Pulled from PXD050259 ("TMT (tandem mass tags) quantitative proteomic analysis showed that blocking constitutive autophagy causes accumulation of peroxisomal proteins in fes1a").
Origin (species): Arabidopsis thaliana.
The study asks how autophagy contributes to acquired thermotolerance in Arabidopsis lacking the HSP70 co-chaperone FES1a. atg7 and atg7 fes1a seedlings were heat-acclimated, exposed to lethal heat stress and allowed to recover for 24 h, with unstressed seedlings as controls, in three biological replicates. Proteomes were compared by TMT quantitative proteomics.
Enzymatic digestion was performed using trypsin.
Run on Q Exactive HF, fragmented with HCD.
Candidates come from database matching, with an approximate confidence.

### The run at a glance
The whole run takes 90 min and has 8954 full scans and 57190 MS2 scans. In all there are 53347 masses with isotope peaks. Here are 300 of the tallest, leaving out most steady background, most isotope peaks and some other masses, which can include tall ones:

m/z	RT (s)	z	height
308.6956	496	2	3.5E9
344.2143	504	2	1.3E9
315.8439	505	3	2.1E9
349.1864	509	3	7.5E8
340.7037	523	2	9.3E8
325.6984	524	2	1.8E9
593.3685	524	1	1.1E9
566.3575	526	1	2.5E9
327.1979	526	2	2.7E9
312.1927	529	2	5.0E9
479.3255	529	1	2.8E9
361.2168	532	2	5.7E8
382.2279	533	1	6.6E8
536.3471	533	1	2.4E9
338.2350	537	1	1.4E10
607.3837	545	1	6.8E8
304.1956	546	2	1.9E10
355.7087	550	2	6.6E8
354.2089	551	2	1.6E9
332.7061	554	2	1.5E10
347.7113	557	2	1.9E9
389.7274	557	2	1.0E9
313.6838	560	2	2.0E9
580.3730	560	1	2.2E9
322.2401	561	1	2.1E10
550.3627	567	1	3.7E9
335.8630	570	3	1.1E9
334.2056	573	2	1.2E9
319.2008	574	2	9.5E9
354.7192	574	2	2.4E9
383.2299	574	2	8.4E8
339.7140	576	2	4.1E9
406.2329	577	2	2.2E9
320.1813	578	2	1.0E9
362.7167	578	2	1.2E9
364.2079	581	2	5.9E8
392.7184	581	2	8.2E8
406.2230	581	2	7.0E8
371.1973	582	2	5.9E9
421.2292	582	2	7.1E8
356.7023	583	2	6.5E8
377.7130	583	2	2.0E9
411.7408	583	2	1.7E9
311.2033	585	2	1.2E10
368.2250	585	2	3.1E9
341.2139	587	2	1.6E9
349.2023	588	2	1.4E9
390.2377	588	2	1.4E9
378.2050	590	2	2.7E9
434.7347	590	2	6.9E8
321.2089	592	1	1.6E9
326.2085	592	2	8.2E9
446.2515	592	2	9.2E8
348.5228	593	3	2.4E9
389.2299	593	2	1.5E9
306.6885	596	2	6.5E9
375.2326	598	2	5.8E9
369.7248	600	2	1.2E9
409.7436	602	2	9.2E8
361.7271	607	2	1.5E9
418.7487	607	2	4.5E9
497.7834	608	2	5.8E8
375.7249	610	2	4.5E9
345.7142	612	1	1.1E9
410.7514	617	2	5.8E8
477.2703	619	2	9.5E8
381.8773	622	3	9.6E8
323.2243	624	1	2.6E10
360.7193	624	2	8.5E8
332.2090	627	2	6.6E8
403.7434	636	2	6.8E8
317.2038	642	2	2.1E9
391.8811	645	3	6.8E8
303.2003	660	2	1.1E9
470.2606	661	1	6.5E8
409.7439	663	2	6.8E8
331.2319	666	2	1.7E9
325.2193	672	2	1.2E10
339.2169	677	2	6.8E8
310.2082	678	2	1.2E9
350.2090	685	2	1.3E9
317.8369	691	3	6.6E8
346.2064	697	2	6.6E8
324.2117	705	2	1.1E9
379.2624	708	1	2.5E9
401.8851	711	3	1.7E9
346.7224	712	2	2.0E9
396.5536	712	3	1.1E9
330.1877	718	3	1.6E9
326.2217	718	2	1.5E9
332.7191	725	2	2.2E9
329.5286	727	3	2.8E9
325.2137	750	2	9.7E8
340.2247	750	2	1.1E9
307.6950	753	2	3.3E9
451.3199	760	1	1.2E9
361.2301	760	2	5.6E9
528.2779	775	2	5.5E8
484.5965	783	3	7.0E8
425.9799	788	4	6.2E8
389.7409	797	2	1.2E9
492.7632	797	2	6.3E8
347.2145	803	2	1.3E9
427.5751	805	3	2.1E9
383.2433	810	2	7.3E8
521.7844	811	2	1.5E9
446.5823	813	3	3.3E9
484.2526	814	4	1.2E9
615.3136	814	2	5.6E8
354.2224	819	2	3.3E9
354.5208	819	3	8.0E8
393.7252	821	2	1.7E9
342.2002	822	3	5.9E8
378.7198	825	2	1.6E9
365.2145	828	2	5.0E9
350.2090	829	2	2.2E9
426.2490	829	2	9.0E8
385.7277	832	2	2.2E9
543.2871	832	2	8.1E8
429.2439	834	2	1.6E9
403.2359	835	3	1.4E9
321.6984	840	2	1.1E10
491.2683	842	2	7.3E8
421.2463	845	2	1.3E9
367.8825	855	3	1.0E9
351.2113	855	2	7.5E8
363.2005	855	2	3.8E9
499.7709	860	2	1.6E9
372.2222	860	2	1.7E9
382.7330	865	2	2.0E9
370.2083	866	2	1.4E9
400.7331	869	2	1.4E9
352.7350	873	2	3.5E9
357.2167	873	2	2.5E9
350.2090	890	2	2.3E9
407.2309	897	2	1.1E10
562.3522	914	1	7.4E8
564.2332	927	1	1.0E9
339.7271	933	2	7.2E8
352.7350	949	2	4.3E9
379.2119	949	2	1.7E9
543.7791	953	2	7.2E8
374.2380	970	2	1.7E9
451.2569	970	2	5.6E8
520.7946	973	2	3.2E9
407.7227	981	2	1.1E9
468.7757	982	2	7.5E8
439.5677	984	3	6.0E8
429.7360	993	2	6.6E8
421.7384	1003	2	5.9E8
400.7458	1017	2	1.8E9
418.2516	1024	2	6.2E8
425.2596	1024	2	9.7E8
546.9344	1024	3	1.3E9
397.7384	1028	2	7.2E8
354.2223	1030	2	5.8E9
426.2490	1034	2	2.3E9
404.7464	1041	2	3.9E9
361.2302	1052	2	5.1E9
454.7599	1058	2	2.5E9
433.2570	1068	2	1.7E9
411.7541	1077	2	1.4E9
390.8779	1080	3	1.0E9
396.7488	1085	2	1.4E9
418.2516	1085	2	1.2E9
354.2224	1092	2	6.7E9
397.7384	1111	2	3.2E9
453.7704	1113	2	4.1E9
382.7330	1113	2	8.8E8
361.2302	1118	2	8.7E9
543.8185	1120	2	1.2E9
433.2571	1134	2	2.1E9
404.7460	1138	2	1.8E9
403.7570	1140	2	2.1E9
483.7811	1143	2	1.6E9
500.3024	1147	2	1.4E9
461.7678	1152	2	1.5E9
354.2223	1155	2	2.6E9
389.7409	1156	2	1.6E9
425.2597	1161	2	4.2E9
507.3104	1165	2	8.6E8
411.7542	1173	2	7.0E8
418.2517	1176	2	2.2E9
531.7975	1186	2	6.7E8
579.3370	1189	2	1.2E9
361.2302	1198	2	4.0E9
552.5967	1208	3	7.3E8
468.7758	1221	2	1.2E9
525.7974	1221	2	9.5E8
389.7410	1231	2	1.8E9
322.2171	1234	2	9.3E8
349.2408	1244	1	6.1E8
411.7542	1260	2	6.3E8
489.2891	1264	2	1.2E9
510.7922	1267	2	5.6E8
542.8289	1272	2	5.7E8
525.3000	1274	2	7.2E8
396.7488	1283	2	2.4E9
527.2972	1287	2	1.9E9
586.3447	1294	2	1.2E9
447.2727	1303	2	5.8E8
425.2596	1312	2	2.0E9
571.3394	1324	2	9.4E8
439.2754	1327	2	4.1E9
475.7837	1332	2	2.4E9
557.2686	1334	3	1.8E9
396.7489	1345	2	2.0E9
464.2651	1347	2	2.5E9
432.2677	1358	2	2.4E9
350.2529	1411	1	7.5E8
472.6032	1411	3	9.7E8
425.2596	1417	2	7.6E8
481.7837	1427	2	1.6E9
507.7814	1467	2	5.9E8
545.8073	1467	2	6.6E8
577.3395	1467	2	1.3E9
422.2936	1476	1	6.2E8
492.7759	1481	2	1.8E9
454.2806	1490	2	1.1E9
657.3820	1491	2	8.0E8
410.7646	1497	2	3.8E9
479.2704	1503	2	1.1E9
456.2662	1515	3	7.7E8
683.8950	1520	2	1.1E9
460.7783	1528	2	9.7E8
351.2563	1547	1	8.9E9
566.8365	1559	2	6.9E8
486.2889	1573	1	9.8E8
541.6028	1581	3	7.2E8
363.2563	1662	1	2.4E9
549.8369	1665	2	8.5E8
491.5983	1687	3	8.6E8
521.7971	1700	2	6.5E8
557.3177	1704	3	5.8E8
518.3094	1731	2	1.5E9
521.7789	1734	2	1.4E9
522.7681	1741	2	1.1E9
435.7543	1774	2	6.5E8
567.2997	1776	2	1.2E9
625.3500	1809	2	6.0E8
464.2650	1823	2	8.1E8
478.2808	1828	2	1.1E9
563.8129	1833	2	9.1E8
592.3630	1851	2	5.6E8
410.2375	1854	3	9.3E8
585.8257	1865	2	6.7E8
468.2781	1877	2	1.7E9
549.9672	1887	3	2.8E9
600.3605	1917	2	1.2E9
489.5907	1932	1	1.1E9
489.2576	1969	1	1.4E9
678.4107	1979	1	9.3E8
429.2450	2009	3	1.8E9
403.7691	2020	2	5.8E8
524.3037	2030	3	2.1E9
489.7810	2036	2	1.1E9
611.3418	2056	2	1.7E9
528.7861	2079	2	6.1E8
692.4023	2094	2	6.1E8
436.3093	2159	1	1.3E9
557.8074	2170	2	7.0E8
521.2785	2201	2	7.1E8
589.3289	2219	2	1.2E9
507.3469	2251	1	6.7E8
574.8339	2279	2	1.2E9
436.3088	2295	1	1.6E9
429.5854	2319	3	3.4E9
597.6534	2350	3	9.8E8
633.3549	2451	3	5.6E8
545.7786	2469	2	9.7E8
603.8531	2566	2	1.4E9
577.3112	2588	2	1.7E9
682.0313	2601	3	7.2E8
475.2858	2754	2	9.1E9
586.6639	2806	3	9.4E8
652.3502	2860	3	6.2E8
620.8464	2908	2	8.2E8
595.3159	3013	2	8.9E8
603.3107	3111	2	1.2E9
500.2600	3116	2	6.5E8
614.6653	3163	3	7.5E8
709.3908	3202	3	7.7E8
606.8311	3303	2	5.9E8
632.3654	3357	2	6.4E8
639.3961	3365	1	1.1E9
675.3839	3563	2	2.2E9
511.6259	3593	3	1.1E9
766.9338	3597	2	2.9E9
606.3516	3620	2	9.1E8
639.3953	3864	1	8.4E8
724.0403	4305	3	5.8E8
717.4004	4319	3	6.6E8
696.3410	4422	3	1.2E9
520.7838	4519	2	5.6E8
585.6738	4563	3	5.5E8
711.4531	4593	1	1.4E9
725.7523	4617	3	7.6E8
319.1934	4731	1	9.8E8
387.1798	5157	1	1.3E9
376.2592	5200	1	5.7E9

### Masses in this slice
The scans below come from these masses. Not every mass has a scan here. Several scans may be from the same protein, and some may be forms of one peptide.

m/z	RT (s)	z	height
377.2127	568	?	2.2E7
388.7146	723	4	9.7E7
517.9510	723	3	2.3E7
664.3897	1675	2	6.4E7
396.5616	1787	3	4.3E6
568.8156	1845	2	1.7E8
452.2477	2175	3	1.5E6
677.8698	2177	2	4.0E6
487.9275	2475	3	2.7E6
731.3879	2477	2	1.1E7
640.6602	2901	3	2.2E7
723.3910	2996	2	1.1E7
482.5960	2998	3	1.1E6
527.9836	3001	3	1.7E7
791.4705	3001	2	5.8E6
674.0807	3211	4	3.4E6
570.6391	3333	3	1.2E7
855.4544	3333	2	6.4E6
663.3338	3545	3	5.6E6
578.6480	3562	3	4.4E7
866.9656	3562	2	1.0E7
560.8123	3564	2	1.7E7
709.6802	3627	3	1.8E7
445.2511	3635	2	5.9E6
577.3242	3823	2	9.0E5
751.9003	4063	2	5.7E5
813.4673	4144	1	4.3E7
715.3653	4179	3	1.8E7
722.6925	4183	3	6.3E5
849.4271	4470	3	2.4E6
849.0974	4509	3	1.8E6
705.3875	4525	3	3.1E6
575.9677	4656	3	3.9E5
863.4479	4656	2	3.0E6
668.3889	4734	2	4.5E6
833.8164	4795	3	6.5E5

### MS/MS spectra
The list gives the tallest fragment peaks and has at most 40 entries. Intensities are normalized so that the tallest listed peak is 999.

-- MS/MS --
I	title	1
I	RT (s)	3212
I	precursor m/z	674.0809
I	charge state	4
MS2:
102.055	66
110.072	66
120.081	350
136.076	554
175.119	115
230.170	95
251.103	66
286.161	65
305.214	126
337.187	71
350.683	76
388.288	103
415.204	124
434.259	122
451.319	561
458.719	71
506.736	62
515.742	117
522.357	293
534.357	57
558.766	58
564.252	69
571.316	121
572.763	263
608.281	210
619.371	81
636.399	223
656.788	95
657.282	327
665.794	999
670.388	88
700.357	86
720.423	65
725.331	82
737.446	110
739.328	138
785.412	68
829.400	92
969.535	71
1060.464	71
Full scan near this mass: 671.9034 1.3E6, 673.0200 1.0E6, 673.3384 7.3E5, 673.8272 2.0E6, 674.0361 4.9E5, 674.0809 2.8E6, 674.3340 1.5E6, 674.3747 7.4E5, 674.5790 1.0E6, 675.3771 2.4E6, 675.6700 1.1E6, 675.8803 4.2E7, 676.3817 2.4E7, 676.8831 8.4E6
ID: [TMTpro]-EHEESNNADFVTDYTNAK[TMTpro] isolated at M+1 [almost certain, 99%]
Marked peaks: y1 +K[TMTpro] 451.319, y2 +A 522.357, y3 +N 636.399, y4 +T 737.446, b1 +[TMTpro]-E 434.259, b2 +H 571.316, b2++ 286.161, b3 +E 700.357, b3++ 350.683, b4 +E 829.400, b4++ 415.204, b5++ +S 458.719, b6++ +N 515.742, b7++ +N 572.763, b8++ +A 608.281, b9++ +D 665.794, b10++ +F 739.328, y3-NH3 619.371, y4-NH3 720.423, b6-H2O++ 506.736, b7-NH3++ 564.252, b9-H2O++ 656.788, b9-NH3++ 657.282, imm E 102.055, imm H 110.072, imm F 120.081, imm Y 136.076, cleaved tag 305.214

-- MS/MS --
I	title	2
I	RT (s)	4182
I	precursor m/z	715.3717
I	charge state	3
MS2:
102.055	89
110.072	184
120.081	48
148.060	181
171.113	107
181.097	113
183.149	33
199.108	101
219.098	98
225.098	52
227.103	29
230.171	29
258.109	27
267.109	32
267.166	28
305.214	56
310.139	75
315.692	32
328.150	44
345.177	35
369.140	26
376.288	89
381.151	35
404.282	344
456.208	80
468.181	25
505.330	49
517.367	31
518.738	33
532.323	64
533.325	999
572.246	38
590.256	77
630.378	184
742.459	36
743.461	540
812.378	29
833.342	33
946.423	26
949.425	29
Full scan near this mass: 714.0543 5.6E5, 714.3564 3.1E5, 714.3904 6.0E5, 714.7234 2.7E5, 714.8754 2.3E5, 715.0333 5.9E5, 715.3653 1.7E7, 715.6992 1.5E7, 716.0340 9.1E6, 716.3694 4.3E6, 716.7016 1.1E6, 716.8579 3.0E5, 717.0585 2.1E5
ID: [TMTpro]-VEPLPTEQLNEHSFAE [highly likely, 90%]
Marked peaks: y1 +E 148.060, y2 +A 219.098, y5 +HSF 590.256, y7 +NE 833.342, y8 +L 946.423, b1 +[TMTpro]-V 404.282, b2 +E 533.325, b3 +P 630.378, b4 +L 743.461, y5-H2O 572.246, a1 376.288, a2 505.330, int(PT-CO) 171.113, int(PT-H2O) 181.097, int(PT) 199.108, int(HS) 225.098, int(EP) 227.103, int(EQ) 258.109, int(EH) 267.109, int(PTE-H2O) 310.139, int(PTE) 328.150, int(NEH) 381.151, int(PTEQ) 456.208, int(NEHS) 468.181, imm E 102.055, imm H 110.072, imm F 120.081, cleaved tag 305.214

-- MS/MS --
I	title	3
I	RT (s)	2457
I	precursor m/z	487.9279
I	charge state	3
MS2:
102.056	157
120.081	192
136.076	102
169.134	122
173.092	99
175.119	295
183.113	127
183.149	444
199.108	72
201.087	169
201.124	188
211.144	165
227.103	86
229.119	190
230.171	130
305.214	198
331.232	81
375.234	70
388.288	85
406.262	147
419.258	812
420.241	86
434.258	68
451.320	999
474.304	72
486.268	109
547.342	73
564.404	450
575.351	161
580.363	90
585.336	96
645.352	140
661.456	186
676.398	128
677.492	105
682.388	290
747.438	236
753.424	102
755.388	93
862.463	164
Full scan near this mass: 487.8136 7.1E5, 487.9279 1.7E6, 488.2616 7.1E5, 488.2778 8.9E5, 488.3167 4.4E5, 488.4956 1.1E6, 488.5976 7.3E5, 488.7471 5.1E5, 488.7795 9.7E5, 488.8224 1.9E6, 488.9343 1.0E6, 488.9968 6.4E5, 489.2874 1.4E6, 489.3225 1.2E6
ID: [TMTpro]-NPEAPVM[Oxidation]LDR [highly likely, 90%]
Marked peaks: y1 +R 175.119, b1 +[TMTpro]-N 419.258, b3 +PE 645.352, y4-CH4SO 486.268, y5-CH4SO 585.336, y6-CH4SO 682.388, y7-CH4SO 753.424, imm E 102.056, cleaved tag 305.214

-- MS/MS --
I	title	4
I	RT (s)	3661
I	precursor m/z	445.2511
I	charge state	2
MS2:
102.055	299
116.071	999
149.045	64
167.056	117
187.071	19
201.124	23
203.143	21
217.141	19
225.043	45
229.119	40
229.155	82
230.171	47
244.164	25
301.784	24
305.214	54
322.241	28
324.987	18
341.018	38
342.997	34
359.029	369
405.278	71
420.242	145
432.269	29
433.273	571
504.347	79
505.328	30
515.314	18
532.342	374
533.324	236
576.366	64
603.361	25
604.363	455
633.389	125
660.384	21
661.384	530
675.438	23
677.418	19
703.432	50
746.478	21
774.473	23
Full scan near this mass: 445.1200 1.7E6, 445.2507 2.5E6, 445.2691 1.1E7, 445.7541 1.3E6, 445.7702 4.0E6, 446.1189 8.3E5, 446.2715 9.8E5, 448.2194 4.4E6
ID: unidentified

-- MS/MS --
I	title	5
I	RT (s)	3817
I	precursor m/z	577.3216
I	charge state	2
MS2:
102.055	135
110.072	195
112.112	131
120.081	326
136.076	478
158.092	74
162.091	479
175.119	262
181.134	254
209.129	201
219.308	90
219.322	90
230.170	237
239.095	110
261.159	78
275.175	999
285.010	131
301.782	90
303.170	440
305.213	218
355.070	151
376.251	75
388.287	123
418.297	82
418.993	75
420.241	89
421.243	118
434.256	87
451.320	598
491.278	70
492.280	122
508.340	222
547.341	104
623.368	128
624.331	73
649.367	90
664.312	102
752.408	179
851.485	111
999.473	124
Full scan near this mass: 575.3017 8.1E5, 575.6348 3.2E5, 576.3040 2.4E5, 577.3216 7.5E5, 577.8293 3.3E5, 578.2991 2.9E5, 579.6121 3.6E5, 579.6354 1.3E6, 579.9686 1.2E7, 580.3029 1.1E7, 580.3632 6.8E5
ID: not identified

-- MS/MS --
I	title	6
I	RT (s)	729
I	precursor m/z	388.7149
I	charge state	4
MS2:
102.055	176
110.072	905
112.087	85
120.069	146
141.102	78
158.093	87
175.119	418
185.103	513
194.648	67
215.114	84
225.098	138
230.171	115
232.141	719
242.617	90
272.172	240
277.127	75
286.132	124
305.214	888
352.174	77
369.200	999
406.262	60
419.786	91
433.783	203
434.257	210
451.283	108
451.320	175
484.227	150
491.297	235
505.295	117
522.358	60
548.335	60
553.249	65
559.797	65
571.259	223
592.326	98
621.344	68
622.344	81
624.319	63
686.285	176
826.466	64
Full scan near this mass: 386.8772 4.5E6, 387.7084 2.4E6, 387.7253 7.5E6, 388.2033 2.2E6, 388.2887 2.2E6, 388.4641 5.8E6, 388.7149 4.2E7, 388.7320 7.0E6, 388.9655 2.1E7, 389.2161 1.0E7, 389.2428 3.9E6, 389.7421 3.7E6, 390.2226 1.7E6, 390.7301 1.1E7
ID: [TMTpro]-EK[TMTpro]DSDHGR [almost certain, 99%]
Marked peaks: y1 +R 175.119, y2 +G 232.141, y3 +H 369.200, y3++ 185.103, y4 +D 484.227, y4++ 242.617, y5 +S 571.259, y5++ 286.132, y6 +D 686.285, y7++ +K[TMTpro] 559.797, b1 +[TMTpro]-E 434.257, b2++ +K[TMTpro] 433.783, b3++ +D 491.297, b5++ +SD 592.326, y1-NH3 158.093, y2-NH3 215.114, y3-NH3 352.174, y5-H2O 553.249, y5-H2O++ 277.127, a1 406.262, int(K[TMTpro]D) 548.335, imm E 102.055, imm H 110.072, imm R-NH3 112.087, cleaved tag 305.214

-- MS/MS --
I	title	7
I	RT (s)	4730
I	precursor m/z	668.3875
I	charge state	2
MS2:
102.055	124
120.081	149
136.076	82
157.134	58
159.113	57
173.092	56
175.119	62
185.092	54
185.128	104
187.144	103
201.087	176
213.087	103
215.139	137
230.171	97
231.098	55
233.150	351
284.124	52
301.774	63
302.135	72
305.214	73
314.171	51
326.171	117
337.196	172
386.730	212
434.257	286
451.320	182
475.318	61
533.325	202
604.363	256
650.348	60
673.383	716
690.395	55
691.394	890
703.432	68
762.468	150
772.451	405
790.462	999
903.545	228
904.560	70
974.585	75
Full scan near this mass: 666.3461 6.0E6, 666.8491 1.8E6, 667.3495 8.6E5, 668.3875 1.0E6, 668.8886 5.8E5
ID: [TMTpro]-EVASVIAETI [almost certain, 98%]
Marked peaks: y2 +TI 233.150, b1 +[TMTpro]-E 434.257, b2 +V 533.325, b3 +A 604.363, b4 +S 691.394, b5 +V 790.462, b6 +I 903.545, b7 +A 974.585, y2-H2O 215.139, b4-H2O 673.383, b5-H2O 772.451, a5 762.468, int(IA-CO) 157.134, int(AE-CO) 173.092, int(IA) 185.128, int(AE) 201.087, int(ET-H2O) 213.087, int(ET) 231.098, int(AET-H2O) 284.124, int(AET) 302.135, int(IAE) 314.171, imm E 102.055, cleaved tag 305.214

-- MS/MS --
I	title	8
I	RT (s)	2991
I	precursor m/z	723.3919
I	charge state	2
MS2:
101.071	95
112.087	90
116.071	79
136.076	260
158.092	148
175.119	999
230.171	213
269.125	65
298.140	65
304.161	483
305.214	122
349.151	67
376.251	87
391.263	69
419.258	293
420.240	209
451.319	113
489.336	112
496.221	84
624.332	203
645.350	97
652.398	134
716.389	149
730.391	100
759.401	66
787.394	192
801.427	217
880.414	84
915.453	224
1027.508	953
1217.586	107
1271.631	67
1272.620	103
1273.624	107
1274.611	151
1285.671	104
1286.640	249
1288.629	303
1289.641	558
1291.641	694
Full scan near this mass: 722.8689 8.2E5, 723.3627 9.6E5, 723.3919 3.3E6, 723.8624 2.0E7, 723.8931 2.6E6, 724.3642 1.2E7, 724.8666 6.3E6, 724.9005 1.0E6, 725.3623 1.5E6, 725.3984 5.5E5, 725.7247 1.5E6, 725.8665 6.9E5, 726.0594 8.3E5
Relative to scan 3, this peptide measures about 15.99 Da lighter. The peaks in common include scan 3's b1, b3 and y1.
ID: [TMTpro]-NPEAPVMLDR [highly likely, 90%]
Marked peaks: y1 +R 175.119, y6 730.391, y7 +A 801.427, b1 +[TMTpro]-N 419.258, b3 +PE 645.350, b4 +A 716.389, y1-NH3 158.092, a1 391.263, int(PEA) 298.140, imm R-NH3 112.087, cleaved tag 305.214
Probable second peptide in the scan: [TMTpro]-DFGYQVEER (2+, m/z 723.86): y2 304.161, b3 624.332, b4 787.394, y7 880.414, b5 915.453

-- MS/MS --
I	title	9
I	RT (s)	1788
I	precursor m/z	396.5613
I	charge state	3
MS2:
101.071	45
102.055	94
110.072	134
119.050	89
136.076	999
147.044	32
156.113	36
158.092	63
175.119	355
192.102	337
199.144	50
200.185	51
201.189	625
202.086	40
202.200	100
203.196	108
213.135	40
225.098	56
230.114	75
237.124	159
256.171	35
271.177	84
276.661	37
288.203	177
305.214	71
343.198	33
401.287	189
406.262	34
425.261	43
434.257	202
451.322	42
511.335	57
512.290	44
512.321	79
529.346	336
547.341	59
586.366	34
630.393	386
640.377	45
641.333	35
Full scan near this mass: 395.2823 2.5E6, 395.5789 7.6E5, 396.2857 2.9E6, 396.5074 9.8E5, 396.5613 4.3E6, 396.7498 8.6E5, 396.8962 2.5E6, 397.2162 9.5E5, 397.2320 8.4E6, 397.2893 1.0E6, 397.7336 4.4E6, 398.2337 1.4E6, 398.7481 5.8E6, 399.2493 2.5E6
ID: [TMTpro]-ELESHIR [almost certain, 99%]
Marked peaks: y1 +R 175.119, y2 +I 288.203, y3 +H 425.261, y3++ 213.135, y4 +S 512.290, y5 +E 641.333, b1 +[TMTpro]-E 434.257, b2 +L 547.341, y1-NH3 158.092, y2-NH3 271.177, a1 406.262, imm E 102.055, imm H 110.072, cleaved tag 305.214

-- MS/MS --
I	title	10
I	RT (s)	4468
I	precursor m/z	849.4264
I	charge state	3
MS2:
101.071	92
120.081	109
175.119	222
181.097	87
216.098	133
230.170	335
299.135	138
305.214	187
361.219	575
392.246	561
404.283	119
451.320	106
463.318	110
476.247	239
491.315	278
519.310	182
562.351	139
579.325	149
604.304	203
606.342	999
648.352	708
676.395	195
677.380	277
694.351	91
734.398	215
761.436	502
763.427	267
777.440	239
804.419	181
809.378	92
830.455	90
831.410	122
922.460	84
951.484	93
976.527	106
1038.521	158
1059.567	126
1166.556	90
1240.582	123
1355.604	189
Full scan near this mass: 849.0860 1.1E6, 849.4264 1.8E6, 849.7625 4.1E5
ID: [TMTpro]-VDEISQTIDSDSFTVQN[Deamidated]SVR isolated at M+1 [highly likely, 85%]
Marked peaks: y1 +R 175.119, y3 +SV 361.219, y4 +N[Deamidated] 476.247, y5 +Q 604.304, y7 +TV 804.419, y8 +F 951.484, y9 +S 1038.521, y11 +SD 1240.582, y12 +D 1355.604, b1 +[TMTpro]-V 404.283, b2 +D 519.310, b3 +E 648.352, b4 +I 761.436, b6 +SQ 976.527, b5-H2O 830.455, b7-H2O 1059.567, a2 491.315, int(SQ) 216.098, imm Q 101.071, imm F 120.081, cleaved tag 305.214

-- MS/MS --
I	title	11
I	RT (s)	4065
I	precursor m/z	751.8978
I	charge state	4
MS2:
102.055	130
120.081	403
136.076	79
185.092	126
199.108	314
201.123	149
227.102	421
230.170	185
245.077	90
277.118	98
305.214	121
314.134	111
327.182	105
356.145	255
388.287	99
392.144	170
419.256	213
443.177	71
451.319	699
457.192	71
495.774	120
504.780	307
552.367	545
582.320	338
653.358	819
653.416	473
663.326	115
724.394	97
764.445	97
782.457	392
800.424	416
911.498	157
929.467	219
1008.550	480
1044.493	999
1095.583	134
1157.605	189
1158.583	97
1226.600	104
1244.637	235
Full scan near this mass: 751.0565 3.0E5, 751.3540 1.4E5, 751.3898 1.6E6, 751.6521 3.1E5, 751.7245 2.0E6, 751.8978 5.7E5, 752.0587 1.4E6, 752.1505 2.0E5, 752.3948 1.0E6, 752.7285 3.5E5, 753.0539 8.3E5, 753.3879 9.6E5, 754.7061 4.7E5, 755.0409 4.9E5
ID: [TMTpro]-DENVSAEDLDAELDK[TMTpro]YHK[TMTpro] isolated at M+1 [less likely, 25%]; [TMTpro]-GM[Oxidation]RFVGGESAGVGRVFEYFWK[TMTpro] isolated at M+1 [less likely, 5%]
Marked peaks (first sequence): y1 +K[TMTpro] 451.319, b3 +[TMTpro]-DEN 663.326, imm E 102.055, imm Y 136.076, cleaved tag 305.214

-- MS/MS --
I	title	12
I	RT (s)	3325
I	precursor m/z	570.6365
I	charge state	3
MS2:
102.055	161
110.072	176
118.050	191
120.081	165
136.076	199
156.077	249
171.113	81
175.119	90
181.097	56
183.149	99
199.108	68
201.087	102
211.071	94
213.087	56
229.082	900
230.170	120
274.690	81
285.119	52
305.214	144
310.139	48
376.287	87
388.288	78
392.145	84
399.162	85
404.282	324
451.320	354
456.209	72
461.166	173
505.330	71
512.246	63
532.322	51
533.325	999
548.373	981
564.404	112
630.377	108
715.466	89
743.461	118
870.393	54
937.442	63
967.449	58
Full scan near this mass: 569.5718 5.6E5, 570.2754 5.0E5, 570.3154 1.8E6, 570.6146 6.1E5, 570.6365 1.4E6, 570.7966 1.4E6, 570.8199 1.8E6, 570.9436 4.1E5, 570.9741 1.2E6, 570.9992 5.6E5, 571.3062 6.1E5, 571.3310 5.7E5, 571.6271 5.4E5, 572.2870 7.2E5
Relative to scan 2, the neutral mass is about 434.21 Da lighter. Shared peaks include scan 2's b1, b2, b3 and b4.
ID: [TMTpro]-VEPLPTEQLNEH [almost certain, 99%]
Marked peaks: y1 +H 156.077, y2 +E 285.119, y3 +N 399.162, y4 +L 512.246, y7 +TEQ 870.393, y8 +P 967.449, b1 +[TMTpro]-V 404.282, b2 +E 533.325, b3 +P 630.377, b4 +L 743.461, a1 376.287, a2 505.330, a4 715.466, int(PTEQ) 456.209, imm E 102.055, imm H 110.072, cleaved tag 305.214

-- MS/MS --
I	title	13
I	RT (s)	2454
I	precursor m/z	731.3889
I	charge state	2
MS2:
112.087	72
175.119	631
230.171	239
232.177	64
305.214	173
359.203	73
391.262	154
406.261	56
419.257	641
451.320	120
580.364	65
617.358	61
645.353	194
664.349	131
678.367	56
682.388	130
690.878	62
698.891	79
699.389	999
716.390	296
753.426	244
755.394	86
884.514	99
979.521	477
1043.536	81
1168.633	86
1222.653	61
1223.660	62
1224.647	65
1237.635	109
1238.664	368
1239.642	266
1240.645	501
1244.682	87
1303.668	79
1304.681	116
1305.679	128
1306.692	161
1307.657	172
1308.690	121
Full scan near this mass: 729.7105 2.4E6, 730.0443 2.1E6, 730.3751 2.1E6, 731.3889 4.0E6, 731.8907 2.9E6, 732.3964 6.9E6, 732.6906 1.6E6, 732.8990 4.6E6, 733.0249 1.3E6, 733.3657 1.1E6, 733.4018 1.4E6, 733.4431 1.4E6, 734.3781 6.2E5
Same neutral mass as scan 3, in a different charge state and at about the same time. Recurring here: that scan's b1, b3 and y1.
ID: [TMTpro]-NPEAPVM[Oxidation]LDR [highly likely, 90%]
Marked peaks: y1 +R 175.119, b1 +[TMTpro]-N 419.257, b3 +PE 645.353, b4 +A 716.390, y6-CH4SO 682.388, y7-CH4SO 753.426, y9-CH4SO 979.521, b9-CH4SO 1223.660, a1 391.262, a3 617.358, parent-CH4SO++ 699.389, imm R-NH3 112.087, cleaved tag 305.214

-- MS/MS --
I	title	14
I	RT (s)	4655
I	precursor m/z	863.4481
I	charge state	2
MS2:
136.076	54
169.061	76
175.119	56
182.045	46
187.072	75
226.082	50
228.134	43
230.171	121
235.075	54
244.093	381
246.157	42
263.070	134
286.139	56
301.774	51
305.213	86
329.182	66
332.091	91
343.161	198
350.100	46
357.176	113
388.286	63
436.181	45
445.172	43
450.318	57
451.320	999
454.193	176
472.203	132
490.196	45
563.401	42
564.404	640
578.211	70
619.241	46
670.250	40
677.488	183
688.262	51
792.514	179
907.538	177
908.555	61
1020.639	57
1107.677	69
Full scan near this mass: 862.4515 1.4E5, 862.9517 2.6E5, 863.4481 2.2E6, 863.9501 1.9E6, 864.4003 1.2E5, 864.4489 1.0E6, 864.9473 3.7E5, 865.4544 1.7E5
ID: [Acetyl]-SGGLDM[Oxidation]SLDDIIK[TMTpro] [almost certain, 99%]
Marked peaks: y1 +K[TMTpro] 451.320, y2 +I 564.404, y3 +I 677.488, y4 +D 792.514, y5 +D 907.538, b2 +[Acetyl]-SG 187.072, b3 +G 244.093, b4 +L 357.176, b5 +D 472.203, b6 +M[Oxidation] 619.241, b2-H2O 169.061, b3-H2O 226.082, b5-H2O 454.193, b7-H2O 688.262, a4 329.182, int(GGL) 228.134, int(M[Oxidation]S) 235.075, int(DM[Oxidation]) 263.070, int(GLD) 286.139, int(DM[Oxidation]S-H2O) 332.091, int(GGLD) 343.161, int(DM[Oxidation]S) 350.100, cleaved tag 305.213

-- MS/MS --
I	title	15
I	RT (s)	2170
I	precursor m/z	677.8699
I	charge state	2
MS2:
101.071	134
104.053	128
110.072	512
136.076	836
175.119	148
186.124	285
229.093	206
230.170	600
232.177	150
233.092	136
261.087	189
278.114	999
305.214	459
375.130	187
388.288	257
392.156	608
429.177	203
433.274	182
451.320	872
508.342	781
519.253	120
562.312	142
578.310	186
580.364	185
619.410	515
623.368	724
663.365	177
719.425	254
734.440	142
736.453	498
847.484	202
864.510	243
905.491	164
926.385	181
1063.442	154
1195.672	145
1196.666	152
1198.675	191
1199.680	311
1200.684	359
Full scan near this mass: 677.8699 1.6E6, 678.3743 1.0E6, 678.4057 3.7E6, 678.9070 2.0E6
ID: YNNVQLDGK[TMTpro] [almost certain, 99%]
Marked peaks: y1 +K[TMTpro] 451.320, y2 +G 508.342, y3 +D 623.368, y4 +L 736.453, y5 +Q 864.510, b2 +YN 278.114, b3 +N 392.156, y4-NH3 719.425, y5-NH3 847.484, b2-NH3 261.087, b3-NH3 375.130, int(NN) 229.093, imm Q 101.071, imm Y 136.076, cleaved tag 305.214

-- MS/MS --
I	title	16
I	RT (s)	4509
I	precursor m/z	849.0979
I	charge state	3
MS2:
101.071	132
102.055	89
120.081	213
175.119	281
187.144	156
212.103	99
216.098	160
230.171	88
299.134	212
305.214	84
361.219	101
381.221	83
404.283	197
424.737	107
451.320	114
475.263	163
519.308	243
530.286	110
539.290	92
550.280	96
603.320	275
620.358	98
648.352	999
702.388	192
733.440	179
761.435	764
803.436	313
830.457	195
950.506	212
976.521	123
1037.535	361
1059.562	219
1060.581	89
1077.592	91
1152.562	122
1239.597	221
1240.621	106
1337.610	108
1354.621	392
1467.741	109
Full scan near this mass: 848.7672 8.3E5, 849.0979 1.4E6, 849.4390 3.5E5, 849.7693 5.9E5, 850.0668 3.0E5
ID: [TMTpro]-VDEISQTIDSDSFTVQNSVR isolated at M+1 [almost certain, 99%]
Marked peaks: y1 +R 175.119, y3 +SV 361.219, y4 +N 475.263, y5 +Q 603.320, y6 +V 702.388, y7 +T 803.436, y8 +F 950.506, y9 +S 1037.535, y10 +D 1152.562, y11 +S 1239.597, y12 +D 1354.621, b1 +[TMTpro]-V 404.283, b2 +D 519.308, b3 +E 648.352, b4 +I 761.435, b6 +SQ 976.521, b5-H2O 830.457, b7-H2O 1059.562, a3 620.358, a4 733.440, int(SQ) 216.098, imm Q 101.071, imm E 102.055, imm F 120.081, cleaved tag 305.214

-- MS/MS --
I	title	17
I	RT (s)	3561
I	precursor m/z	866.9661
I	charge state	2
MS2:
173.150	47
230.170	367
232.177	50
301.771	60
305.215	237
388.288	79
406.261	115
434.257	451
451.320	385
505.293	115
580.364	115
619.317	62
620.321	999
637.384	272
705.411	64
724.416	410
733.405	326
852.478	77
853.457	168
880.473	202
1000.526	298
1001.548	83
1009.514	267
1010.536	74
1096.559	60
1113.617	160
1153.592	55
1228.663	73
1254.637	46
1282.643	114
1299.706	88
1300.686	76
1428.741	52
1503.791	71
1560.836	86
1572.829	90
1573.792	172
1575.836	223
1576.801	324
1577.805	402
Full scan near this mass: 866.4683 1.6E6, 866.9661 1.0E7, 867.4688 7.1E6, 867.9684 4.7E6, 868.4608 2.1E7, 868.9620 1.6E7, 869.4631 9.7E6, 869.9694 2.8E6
ID: [TMTpro]-EADIFESGEK[TMTpro] [almost certain, 99%]
Marked peaks: y1 +K[TMTpro] 451.320, y2 +E 580.364, y3 +G 637.384, y4 +S 724.416, y5 +E 853.457, y6 +F 1000.526, y7 +I 1113.617, b1 +[TMTpro]-E 434.257, b2 +A 505.293, b3 +D 620.321, b4 +I 733.405, b5 +F 880.473, b6 +E 1009.514, b7 +S 1096.559, y9-NH3 1282.643, a1 406.261, a4 705.411, a5 852.478, cleaved tag 305.215

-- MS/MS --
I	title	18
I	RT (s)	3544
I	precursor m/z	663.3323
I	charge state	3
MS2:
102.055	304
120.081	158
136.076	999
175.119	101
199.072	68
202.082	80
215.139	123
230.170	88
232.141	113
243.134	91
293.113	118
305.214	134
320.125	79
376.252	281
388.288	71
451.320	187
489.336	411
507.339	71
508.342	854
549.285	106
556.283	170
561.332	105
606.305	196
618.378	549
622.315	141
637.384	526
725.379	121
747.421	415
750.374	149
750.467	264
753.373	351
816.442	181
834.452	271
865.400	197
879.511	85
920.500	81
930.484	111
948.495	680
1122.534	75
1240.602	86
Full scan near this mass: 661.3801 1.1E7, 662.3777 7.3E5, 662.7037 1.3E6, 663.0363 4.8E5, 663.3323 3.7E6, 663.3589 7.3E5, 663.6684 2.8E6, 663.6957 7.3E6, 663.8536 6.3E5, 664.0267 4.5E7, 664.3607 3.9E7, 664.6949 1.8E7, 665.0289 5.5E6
ID: [TMTpro]-EN[Deamidated]GFIGSIDQGTTSTR [almost certain, 98%]
Marked peaks: y1 +R 175.119, y6 622.315, y7 +Q 750.374, y8 +D 865.400, y11 +GSI 1122.534, b2 +[TMTpro]-EN[Deamidated] 549.285, b3 +G 606.305, b4 +F 753.373, a4 725.379, imm E 102.055, imm F 120.081, cleaved tag 305.214

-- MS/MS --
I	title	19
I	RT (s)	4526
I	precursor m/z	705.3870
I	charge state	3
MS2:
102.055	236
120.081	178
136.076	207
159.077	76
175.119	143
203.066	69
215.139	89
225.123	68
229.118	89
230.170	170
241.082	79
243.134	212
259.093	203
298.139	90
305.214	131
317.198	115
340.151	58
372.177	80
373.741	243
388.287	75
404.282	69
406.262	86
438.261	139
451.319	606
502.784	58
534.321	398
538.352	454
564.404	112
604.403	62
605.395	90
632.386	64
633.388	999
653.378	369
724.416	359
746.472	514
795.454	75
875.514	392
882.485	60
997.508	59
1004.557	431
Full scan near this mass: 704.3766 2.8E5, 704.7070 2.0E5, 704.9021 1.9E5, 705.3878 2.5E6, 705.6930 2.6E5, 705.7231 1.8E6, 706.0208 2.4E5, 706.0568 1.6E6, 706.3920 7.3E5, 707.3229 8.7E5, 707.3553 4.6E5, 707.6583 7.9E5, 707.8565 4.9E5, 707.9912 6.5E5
ID: [TMTpro]-TQVLEELDSAADSK[TMTpro] [almost certain, 99%]
Marked peaks: y1 +K[TMTpro] 451.319, y2 +S 538.352, y3 +D 653.378, y4 +A 724.416, y5 +A 795.454, y6 +S 882.485, y7 +D 997.508, b1 +[TMTpro]-T 406.262, b2 +Q 534.321, b3 +V 633.388, b4 +L 746.472, b5 +E 875.514, b6 +E 1004.557, a3 605.395, int(SA) 159.077, int(DS) 203.066, int(LE-CO) 215.139, int(LE-H2O) 225.123, int(LD) 229.118, int(EE-H2O) 241.082, int(LE) 243.134, int(EE) 259.093, int(LEE) 372.177, imm E 102.055, cleaved tag 305.214

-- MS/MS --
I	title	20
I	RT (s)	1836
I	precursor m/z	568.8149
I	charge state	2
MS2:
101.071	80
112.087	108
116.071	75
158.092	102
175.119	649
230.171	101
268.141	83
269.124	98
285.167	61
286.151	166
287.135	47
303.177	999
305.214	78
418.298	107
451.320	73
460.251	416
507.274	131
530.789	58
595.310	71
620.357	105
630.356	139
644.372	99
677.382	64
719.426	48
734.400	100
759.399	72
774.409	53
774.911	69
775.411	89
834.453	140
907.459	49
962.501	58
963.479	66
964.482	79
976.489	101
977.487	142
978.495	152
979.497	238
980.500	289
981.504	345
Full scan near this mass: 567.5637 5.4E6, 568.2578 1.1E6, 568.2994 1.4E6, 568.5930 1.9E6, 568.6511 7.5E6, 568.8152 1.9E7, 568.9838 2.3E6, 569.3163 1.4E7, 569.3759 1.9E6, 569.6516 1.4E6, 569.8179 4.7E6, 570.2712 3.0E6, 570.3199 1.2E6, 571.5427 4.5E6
ID: [TMTpro]-LSGDGVER [highly likely, 85%]
Marked peaks: y1 +R 175.119, y4 +GVE 460.251, b1 +[TMTpro]-L 418.298, b4 +SGD 677.382, b5 +G 734.400, y1-NH3 158.092, y2-H2O 286.151, y2-NH3 287.135, imm R-NH3 112.087, cleaved tag 305.214
Probable second peptide in the scan: [TMTpro]-SDLVDQR (2+, m/z 568.82): y2 303.177, b2 507.274, b3 620.357, y5 630.356, b4 719.426, b5 834.453

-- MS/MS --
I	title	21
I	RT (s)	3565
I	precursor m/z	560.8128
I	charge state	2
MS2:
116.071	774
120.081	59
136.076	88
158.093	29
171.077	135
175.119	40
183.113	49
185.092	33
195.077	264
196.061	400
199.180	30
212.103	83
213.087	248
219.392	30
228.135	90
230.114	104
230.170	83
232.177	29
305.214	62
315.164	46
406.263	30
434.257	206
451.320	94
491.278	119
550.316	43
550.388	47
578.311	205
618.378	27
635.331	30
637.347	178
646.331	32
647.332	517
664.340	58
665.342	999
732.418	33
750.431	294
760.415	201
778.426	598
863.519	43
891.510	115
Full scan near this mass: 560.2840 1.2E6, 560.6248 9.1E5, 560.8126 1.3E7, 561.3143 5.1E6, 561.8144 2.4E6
ID: [TMTpro]-EGSSLLNP [almost certain, 99%]
Marked peaks: y1 +P 116.071, y2 +N 230.114, b1 +[TMTpro]-E 434.257, b2 +G 491.278, b3 +S 578.311, b4 +S 665.342, b5 +L 778.426, b6 +L 891.510, y2-H2O 212.103, y2-NH3 213.087, b4-H2O 647.332, b5-H2O 760.415, a1 406.263, a3 550.316, a4 637.347, a5 750.431, a6 863.519, int(LN) 228.135, cleaved tag 305.214

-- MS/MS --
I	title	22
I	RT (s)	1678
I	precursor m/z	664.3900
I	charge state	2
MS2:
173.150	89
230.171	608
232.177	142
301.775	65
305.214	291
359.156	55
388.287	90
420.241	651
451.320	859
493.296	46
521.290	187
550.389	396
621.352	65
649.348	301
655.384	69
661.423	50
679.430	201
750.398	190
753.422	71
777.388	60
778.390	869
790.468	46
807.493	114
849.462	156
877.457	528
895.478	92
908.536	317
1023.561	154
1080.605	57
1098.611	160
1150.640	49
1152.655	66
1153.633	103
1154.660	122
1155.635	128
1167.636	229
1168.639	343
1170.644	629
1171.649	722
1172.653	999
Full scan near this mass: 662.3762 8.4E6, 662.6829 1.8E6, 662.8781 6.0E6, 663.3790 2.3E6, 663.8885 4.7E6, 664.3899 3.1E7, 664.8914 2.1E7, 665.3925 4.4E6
ID: [TMTpro]-DGATEVK[TMTpro] [about even, 40%]
Marked peaks: y1 +K[TMTpro] 451.320, y2 +V 550.389, y3 +E 679.430, y6 +GAT 908.536, b1 +[TMTpro]-D 420.241, b4 +GAT 649.348, b5 +E 778.390, b6 +V 877.457, y3-H2O 661.423, a4 621.352, a5 750.398, a6 849.462, parent-H2O++ 655.384, int(GATE) 359.156, cleaved tag 305.214

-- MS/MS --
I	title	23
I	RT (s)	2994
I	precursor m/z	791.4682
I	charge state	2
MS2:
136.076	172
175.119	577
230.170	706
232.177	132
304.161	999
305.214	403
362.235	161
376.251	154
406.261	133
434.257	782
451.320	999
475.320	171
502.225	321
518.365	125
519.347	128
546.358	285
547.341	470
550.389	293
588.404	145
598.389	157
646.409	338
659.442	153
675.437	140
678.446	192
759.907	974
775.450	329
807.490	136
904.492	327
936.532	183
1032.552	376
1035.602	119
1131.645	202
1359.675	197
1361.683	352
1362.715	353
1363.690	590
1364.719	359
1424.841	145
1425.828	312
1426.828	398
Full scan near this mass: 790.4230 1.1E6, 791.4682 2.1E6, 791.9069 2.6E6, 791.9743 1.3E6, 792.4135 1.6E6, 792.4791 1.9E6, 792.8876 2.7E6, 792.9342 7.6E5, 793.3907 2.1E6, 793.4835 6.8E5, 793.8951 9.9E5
ID: [TMTpro]-EIVEEQVK[TMTpro] [almost certain, 99%]
Marked peaks: y1 +K[TMTpro] 451.320, y2 +V 550.389, y3 +Q 678.446, y4 +E 807.490, y5 +E 936.532, y6 +V 1035.602, b1 +[TMTpro]-E 434.257, b2 +I 547.341, b3 +V 646.409, b4 +E 775.450, b5 +E 904.492, b6 +Q 1032.552, a1 406.261, a2 519.347, cleaved tag 305.214

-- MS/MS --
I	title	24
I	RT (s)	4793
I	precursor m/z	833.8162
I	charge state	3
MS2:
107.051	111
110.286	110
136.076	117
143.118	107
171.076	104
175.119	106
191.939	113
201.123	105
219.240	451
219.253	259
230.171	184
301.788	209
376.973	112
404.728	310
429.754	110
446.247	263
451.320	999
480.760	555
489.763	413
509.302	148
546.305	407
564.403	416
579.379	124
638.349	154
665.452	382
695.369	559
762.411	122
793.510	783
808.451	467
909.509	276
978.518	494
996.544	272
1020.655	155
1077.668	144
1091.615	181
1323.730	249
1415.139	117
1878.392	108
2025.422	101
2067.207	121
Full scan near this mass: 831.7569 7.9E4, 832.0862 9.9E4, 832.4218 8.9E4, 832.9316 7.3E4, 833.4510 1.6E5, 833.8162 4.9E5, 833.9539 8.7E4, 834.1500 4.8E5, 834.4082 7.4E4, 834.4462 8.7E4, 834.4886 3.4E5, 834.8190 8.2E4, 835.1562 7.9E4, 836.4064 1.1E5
ID: [TMTpro]-GFEGLTSLVDVGGGIGATLK[TMTpro] [almost certain, 99%]
Marked peaks: y1 +K[TMTpro] 451.320, y2 +L 564.403, y3 +T 665.452, y5 +GA 793.510, y8 +GGI 1020.655, y9 +G 1077.668, b2 +[TMTpro]-GF 509.302, b3 +E 638.349, b4 +G 695.369, b5 +L 808.451, b6 +T 909.509, b7 +S 996.544, b10 +LVD 1323.730, b7-H2O 978.518, b8-H2O 1091.615, int(SL) 201.123

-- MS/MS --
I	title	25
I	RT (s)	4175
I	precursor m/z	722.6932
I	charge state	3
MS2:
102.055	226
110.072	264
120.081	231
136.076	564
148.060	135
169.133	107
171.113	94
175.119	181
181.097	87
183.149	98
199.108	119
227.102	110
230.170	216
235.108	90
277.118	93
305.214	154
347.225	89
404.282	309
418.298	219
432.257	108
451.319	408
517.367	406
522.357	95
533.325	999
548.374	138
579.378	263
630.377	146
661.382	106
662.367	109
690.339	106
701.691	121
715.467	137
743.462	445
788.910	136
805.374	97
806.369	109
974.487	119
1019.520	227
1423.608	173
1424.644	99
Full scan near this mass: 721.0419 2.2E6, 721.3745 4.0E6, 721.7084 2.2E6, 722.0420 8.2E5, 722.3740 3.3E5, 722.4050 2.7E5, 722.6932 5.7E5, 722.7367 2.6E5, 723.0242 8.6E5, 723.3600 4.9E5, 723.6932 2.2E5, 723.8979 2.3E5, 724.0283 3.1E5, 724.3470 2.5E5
ID: [TMTpro]-VEPLPTEQLNEHSFAE with a sodium ion in place of a proton (+21.982 Da); the site is not settled [about even, 40%]
Marked peaks: y1 +E 148.060, y12 1423.608, b1 +[TMTpro]-V 404.282, b2 +E 533.325, b3 +P 630.377, b4 +L 743.462, b14++ 974.487, a4 715.467, imm E 102.055, imm H 110.072, imm F 120.081, cleaved tag 305.214

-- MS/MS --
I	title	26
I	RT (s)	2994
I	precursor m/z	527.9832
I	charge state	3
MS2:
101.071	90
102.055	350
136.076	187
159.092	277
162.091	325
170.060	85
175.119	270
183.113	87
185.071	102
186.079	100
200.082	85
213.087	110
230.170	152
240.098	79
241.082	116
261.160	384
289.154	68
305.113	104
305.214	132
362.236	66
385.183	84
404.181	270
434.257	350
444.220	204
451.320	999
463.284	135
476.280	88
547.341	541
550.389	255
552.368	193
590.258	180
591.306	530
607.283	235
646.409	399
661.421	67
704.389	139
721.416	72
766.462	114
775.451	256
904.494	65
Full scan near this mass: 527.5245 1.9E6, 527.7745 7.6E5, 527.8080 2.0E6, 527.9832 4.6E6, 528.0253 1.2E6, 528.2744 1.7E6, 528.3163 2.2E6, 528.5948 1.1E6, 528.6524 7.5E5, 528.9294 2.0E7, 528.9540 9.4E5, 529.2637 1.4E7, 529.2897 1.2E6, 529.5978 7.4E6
Same neutral mass as scan 23, in a different charge state and at about the same time. The peaks in common include scan 23's b1, b2, b3, b4, b5, y1 and y2.
ID: [TMTpro]-EIVEEQVK[TMTpro] [almost certain, 99%]
Marked peaks: y1 +K[TMTpro] 451.320, y2 +V 550.389, b1 +[TMTpro]-E 434.257, b2 +I 547.341, b3 +V 646.409, b4 +E 775.451, b5 +E 904.494, y3-NH3 661.421, imm Q 101.071, imm E 102.055, cleaved tag 305.214

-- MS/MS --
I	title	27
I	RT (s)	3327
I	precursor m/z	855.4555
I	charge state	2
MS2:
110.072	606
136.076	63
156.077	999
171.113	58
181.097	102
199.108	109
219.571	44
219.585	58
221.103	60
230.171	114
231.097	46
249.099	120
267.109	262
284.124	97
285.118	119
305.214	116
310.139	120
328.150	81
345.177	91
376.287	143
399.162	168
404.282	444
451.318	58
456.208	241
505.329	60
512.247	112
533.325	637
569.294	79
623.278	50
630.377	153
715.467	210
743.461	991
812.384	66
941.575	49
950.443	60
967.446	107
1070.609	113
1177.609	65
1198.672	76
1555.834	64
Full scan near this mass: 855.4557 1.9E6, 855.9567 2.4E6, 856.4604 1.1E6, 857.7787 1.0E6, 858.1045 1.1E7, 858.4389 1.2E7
The same neutral mass as scan 12, at another charge and at about the same time. The peaks in common include that scan's b2, b3, b4, y1, y2, y3, y4 and y8.
ID: [TMTpro]-VEPLPTEQLNEH [almost certain, 99%]
Marked peaks: y1 +H 156.077, y2 +E 285.118, y3 +N 399.162, y4 +L 512.247, y8 967.446, b1 +[TMTpro]-V 404.282, b2 +E 533.325, b3 +P 630.377, b4 +L 743.461, b7 +PTE 1070.609, b8 +Q 1198.672, y2-H2O 267.109, y5-NH3 623.278, a1 376.287, a2 505.329, a4 715.467, int(PT-CO) 171.113, int(PT-H2O) 181.097, int(PT) 199.108, int(TE) 231.097, int(PTE-H2O) 310.139, int(PTE) 328.150, int(PTEQ) 456.208, int(PTEQL) 569.294, imm H 110.072, cleaved tag 305.214

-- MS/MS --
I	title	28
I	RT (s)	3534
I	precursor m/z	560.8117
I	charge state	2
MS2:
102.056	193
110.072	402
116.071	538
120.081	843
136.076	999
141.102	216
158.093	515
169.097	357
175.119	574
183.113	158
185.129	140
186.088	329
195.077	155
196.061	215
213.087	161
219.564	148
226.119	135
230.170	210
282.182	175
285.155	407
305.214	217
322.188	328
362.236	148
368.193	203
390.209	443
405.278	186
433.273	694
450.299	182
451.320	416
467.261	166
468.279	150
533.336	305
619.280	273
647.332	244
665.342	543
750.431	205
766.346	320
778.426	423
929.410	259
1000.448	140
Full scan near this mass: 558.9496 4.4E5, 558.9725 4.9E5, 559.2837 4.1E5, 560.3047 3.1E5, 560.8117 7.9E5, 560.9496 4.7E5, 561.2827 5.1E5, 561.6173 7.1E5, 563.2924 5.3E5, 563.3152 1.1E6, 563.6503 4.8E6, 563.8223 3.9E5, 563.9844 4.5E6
Same precursor as scan 21. The peaks in common include that scan's b4, b5 and y1.
ID: [TMTpro]-EGSSLLNP [highly likely, 90%]
Marked peaks: y1 +P 116.071, b4 665.342, b5 +L 778.426, y2-NH3 213.087, b4-H2O 647.332, a5 750.431, imm E 102.056, cleaved tag 305.214

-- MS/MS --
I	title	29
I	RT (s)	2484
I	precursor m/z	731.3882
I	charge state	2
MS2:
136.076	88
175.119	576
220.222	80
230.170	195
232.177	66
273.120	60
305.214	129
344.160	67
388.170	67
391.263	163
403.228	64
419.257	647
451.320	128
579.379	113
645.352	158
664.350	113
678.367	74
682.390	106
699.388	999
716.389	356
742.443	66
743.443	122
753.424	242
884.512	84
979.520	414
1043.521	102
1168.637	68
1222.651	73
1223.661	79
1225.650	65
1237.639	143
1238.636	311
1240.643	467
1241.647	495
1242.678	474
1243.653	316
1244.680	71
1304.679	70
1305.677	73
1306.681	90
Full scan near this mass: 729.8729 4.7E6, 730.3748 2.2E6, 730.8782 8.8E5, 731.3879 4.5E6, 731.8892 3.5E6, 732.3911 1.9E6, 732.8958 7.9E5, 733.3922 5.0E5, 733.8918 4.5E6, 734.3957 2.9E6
The same neutral mass as scan 3, at another charge and at about the same time. The peaks in common include scan 3's b1, b3 and y1.
ID: [TMTpro]-NPEAPVM[Oxidation]LDR [almost certain, 99%]
Marked peaks: y1 +R 175.119, y3 +LD 403.228, y9 1043.521, b1 +[TMTpro]-N 419.257, b3 +PE 645.352, b4 +A 716.389, y2-NH3 273.120, y6-CH4SO 682.390, y7-CH4SO 753.424, y9-CH4SO 979.520, b9-CH4SO 1223.661, a1 391.263, parent-CH4SO++ 699.388, cleaved tag 305.214

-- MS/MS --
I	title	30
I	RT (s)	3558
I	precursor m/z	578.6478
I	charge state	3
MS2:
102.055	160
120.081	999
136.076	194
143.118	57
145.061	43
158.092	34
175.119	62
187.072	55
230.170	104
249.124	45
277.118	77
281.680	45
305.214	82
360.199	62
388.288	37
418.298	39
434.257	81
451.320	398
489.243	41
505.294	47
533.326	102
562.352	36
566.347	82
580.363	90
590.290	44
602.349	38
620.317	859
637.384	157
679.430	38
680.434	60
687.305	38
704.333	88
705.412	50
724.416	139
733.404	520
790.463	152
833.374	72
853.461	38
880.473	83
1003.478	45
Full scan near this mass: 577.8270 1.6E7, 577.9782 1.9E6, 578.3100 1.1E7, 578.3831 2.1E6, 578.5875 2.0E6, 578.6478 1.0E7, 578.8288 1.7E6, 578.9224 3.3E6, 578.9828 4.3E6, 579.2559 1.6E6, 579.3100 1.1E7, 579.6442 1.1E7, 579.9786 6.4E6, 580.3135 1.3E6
ID: [TMTpro]-EADIFESGEK[TMTpro] isolated at M+1 [almost certain, 99%]
Marked peaks: y1 +K[TMTpro] 451.320, y2 +E 580.363, y3 +G 637.384, y4 +S 724.416, y5 +E 853.461, b1 +[TMTpro]-E 434.257, b2 +A 505.294, b3 +D 620.317, b4 +I 733.404, b5 +F 880.473, y2-H2O 562.352, y2-H2O++ 281.680, a4 705.412, int(SG) 145.061, int(AD) 187.072, int(FE-CO) 249.124, int(FE) 277.118, imm E 102.055, imm F 120.081, cleaved tag 305.214

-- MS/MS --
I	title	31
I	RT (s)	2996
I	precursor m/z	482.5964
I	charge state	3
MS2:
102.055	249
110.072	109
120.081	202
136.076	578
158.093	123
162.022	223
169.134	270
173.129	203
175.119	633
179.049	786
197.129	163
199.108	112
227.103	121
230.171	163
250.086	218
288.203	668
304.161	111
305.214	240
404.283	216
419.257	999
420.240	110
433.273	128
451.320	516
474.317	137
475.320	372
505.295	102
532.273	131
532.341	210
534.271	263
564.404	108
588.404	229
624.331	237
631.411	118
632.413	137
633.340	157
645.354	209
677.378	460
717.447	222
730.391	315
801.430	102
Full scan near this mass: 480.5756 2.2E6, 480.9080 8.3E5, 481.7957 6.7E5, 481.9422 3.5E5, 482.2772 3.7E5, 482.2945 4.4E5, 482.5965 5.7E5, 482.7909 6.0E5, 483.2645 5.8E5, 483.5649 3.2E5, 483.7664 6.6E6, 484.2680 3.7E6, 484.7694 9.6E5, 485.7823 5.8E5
The same neutral mass as scan 8, in a different charge state and at about the same time. Recurring here: that scan's b1, b3, y1, y6 and y7.
ID: [TMTpro]-NPEAPVMLDR [almost certain, 99%]
Marked peaks: y1 +R 175.119, y4 +MLD 534.271, y5 +V 633.340, y6 +P 730.391, y7 +A 801.430, b1 +[TMTpro]-N 419.257, b3 +PE 645.354, y1-NH3 158.093, imm E 102.055, cleaved tag 305.214

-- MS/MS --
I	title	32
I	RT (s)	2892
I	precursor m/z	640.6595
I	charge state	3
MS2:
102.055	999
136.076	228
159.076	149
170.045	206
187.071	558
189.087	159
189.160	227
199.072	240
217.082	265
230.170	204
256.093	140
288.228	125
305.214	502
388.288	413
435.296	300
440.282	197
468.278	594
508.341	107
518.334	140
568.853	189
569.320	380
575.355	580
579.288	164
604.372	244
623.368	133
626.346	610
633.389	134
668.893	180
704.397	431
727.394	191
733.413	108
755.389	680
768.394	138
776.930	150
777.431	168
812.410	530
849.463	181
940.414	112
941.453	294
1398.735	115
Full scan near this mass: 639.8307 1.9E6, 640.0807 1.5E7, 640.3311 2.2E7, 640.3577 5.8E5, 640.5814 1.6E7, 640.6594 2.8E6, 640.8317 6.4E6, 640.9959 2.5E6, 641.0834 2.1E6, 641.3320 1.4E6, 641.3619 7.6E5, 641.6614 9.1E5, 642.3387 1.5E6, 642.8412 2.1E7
ID: [TMTpro]-NC[Carbamidomethyl]YESLPEDGK[TMTpro] [highly likely, 90%]
Marked peaks: y2 +GK[TMTpro] 508.341, y3 +D 623.368, y5 +PE 849.463, b2 +[TMTpro]-NC[Carbamidomethyl] 579.288, b5-H2O 940.414, imm E 102.055, imm Y 136.076, cleaved tag 305.214

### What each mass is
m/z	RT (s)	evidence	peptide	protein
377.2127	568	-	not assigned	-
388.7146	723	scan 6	[TMTpro]-EK[TMTpro]DSDHGR	Similarity to ribosomal protein 30S subunit (Q9FLV3)
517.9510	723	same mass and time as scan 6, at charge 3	[TMTpro]-EK[TMTpro]DSDHGR	Similarity to ribosomal protein 30S subunit (Q9FLV3)
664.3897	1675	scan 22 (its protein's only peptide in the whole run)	[TMTpro]-DGATEVK[TMTpro] (only a guess)	hypothetical protein (A0A654FTL5), if the peptide is right (rests on one peptide)
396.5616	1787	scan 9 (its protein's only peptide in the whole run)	[TMTpro]-ELESHIR	NET4B (rests on one peptide)
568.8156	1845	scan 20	[TMTpro]-LSGDGVER	OMT1
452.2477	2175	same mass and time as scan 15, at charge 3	YNNVQLDGK[TMTpro]	ALY2
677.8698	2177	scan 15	YNNVQLDGK[TMTpro]	ALY2
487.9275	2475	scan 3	[TMTpro]-NPEAPVM[Oxidation]LDR	OMT1
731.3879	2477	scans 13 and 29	[TMTpro]-NPEAPVM[Oxidation]LDR	OMT1
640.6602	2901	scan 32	[TMTpro]-NC[Carbamidomethyl]YESLPEDGK[TMTpro]	OMT1
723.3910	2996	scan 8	[TMTpro]-NPEAPVMLDR	OMT1
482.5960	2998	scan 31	[TMTpro]-NPEAPVMLDR	OMT1
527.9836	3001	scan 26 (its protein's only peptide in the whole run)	[TMTpro]-EIVEEQVK[TMTpro]	TIM50 (rests on one peptide)
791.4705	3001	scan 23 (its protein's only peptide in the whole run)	[TMTpro]-EIVEEQVK[TMTpro]	TIM50 (rests on one peptide)
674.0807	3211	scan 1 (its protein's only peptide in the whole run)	[TMTpro]-EHEESNNADFVTDYTNAK[TMTpro] isolated at M+1	YTH domain-containing family protein (A0A384LL64) (rests on one peptide)
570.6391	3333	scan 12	[TMTpro]-VEPLPTEQLNEH	Similarity to ribosomal protein 30S subunit (Q9FLV3)
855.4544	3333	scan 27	[TMTpro]-VEPLPTEQLNEH	Similarity to ribosomal protein 30S subunit (Q9FLV3)
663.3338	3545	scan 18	[TMTpro]-EN[Deamidated]GFIGSIDQGTTSTR	GLPK
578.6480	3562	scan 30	[TMTpro]-EADIFESGEK[TMTpro] isolated at M+1	GLPK
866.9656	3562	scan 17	[TMTpro]-EADIFESGEK[TMTpro]	GLPK
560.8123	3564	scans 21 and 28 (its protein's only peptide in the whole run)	[TMTpro]-EGSSLLNP	PAP1 (rests on one peptide)
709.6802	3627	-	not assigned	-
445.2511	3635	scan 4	not assigned	-
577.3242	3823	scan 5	not assigned	-
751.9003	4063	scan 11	[TMTpro]-DENVSAEDLDAELDK[TMTpro]YHK[TMTpro] isolated at M+1 (only a guess)	ALY2, if the peptide is right
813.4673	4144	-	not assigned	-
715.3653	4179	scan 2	[TMTpro]-VEPLPTEQLNEHSFAE	Similarity to ribosomal protein 30S subunit (Q9FLV3)
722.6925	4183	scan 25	[TMTpro]-VEPLPTEQLNEHSFAE with a sodium ion in place of a proton (+21.982 Da); the site is not settled (only a guess)	Similarity to ribosomal protein 30S subunit (Q9FLV3), if the peptide is right
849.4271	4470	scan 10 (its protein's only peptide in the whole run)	[TMTpro]-VDEISQTIDSDSFTVQN[Deamidated]SVR isolated at M+1	PAP1 (rests on one peptide)
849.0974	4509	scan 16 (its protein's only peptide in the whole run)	[TMTpro]-VDEISQTIDSDSFTVQNSVR isolated at M+1	PAP1 (rests on one peptide)
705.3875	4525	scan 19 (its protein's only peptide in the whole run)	[TMTpro]-TQVLEELDSAADSK[TMTpro]	YTH domain-containing family protein (A0A384LL64) (rests on one peptide)
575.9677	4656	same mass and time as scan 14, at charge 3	[Acetyl]-SGGLDM[Oxidation]SLDDIIK[TMTpro]	ALY2
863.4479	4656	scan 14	[Acetyl]-SGGLDM[Oxidation]SLDDIIK[TMTpro]	ALY2
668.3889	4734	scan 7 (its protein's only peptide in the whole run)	[TMTpro]-EVASVIAETI	At1g44810 (rests on one peptide)
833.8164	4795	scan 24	[TMTpro]-GFEGLTSLVDVGGGIGATLK[TMTpro]	OMT1

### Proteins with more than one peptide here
- Scans 1 and 19: 2 peptides of YTH domain-containing family protein (At3g13060, A0A384LL64). These scans cover residues 360-373 and 382-399 of its 634 residues.
- Scans 2, 6, 12 and 27: 3 peptides of Similarity to ribosomal protein 30S subunit (Q9FLV3). These scans cover residues 237-244 and 350-365 of its 365 residues. Scan 25 may belong here too.
- Scans 3, 8, 13, 20, 24, 29, 31 and 32: 4 peptides of Flavone 3'-O-methyltransferase 1 (OMT1, Q9FK25). These scans cover residues 68-77, 95-102, 195-214 and 280-290 of its 363 residues.
- Scans 10, 16, 21 and 28: 2 peptides of Probable plastid-lipid-associated protein 1, chloroplastic (PAP1, O81439). These scans cover residues 170-189 and 311-318 of its 318 residues.
- Scans 14 and 15: 2 peptides of THO complex subunit 4B (ALY2, Q8L719). These scans cover residues 2-14 and 168-176 of its 292 residues. Scan 11 may belong here too.
- Scans 17, 18 and 30: 2 peptides of Glycerol kinase (GLPK, Q9M8L4). These scans cover residues 4-19 and 475-484 of its 522 residues.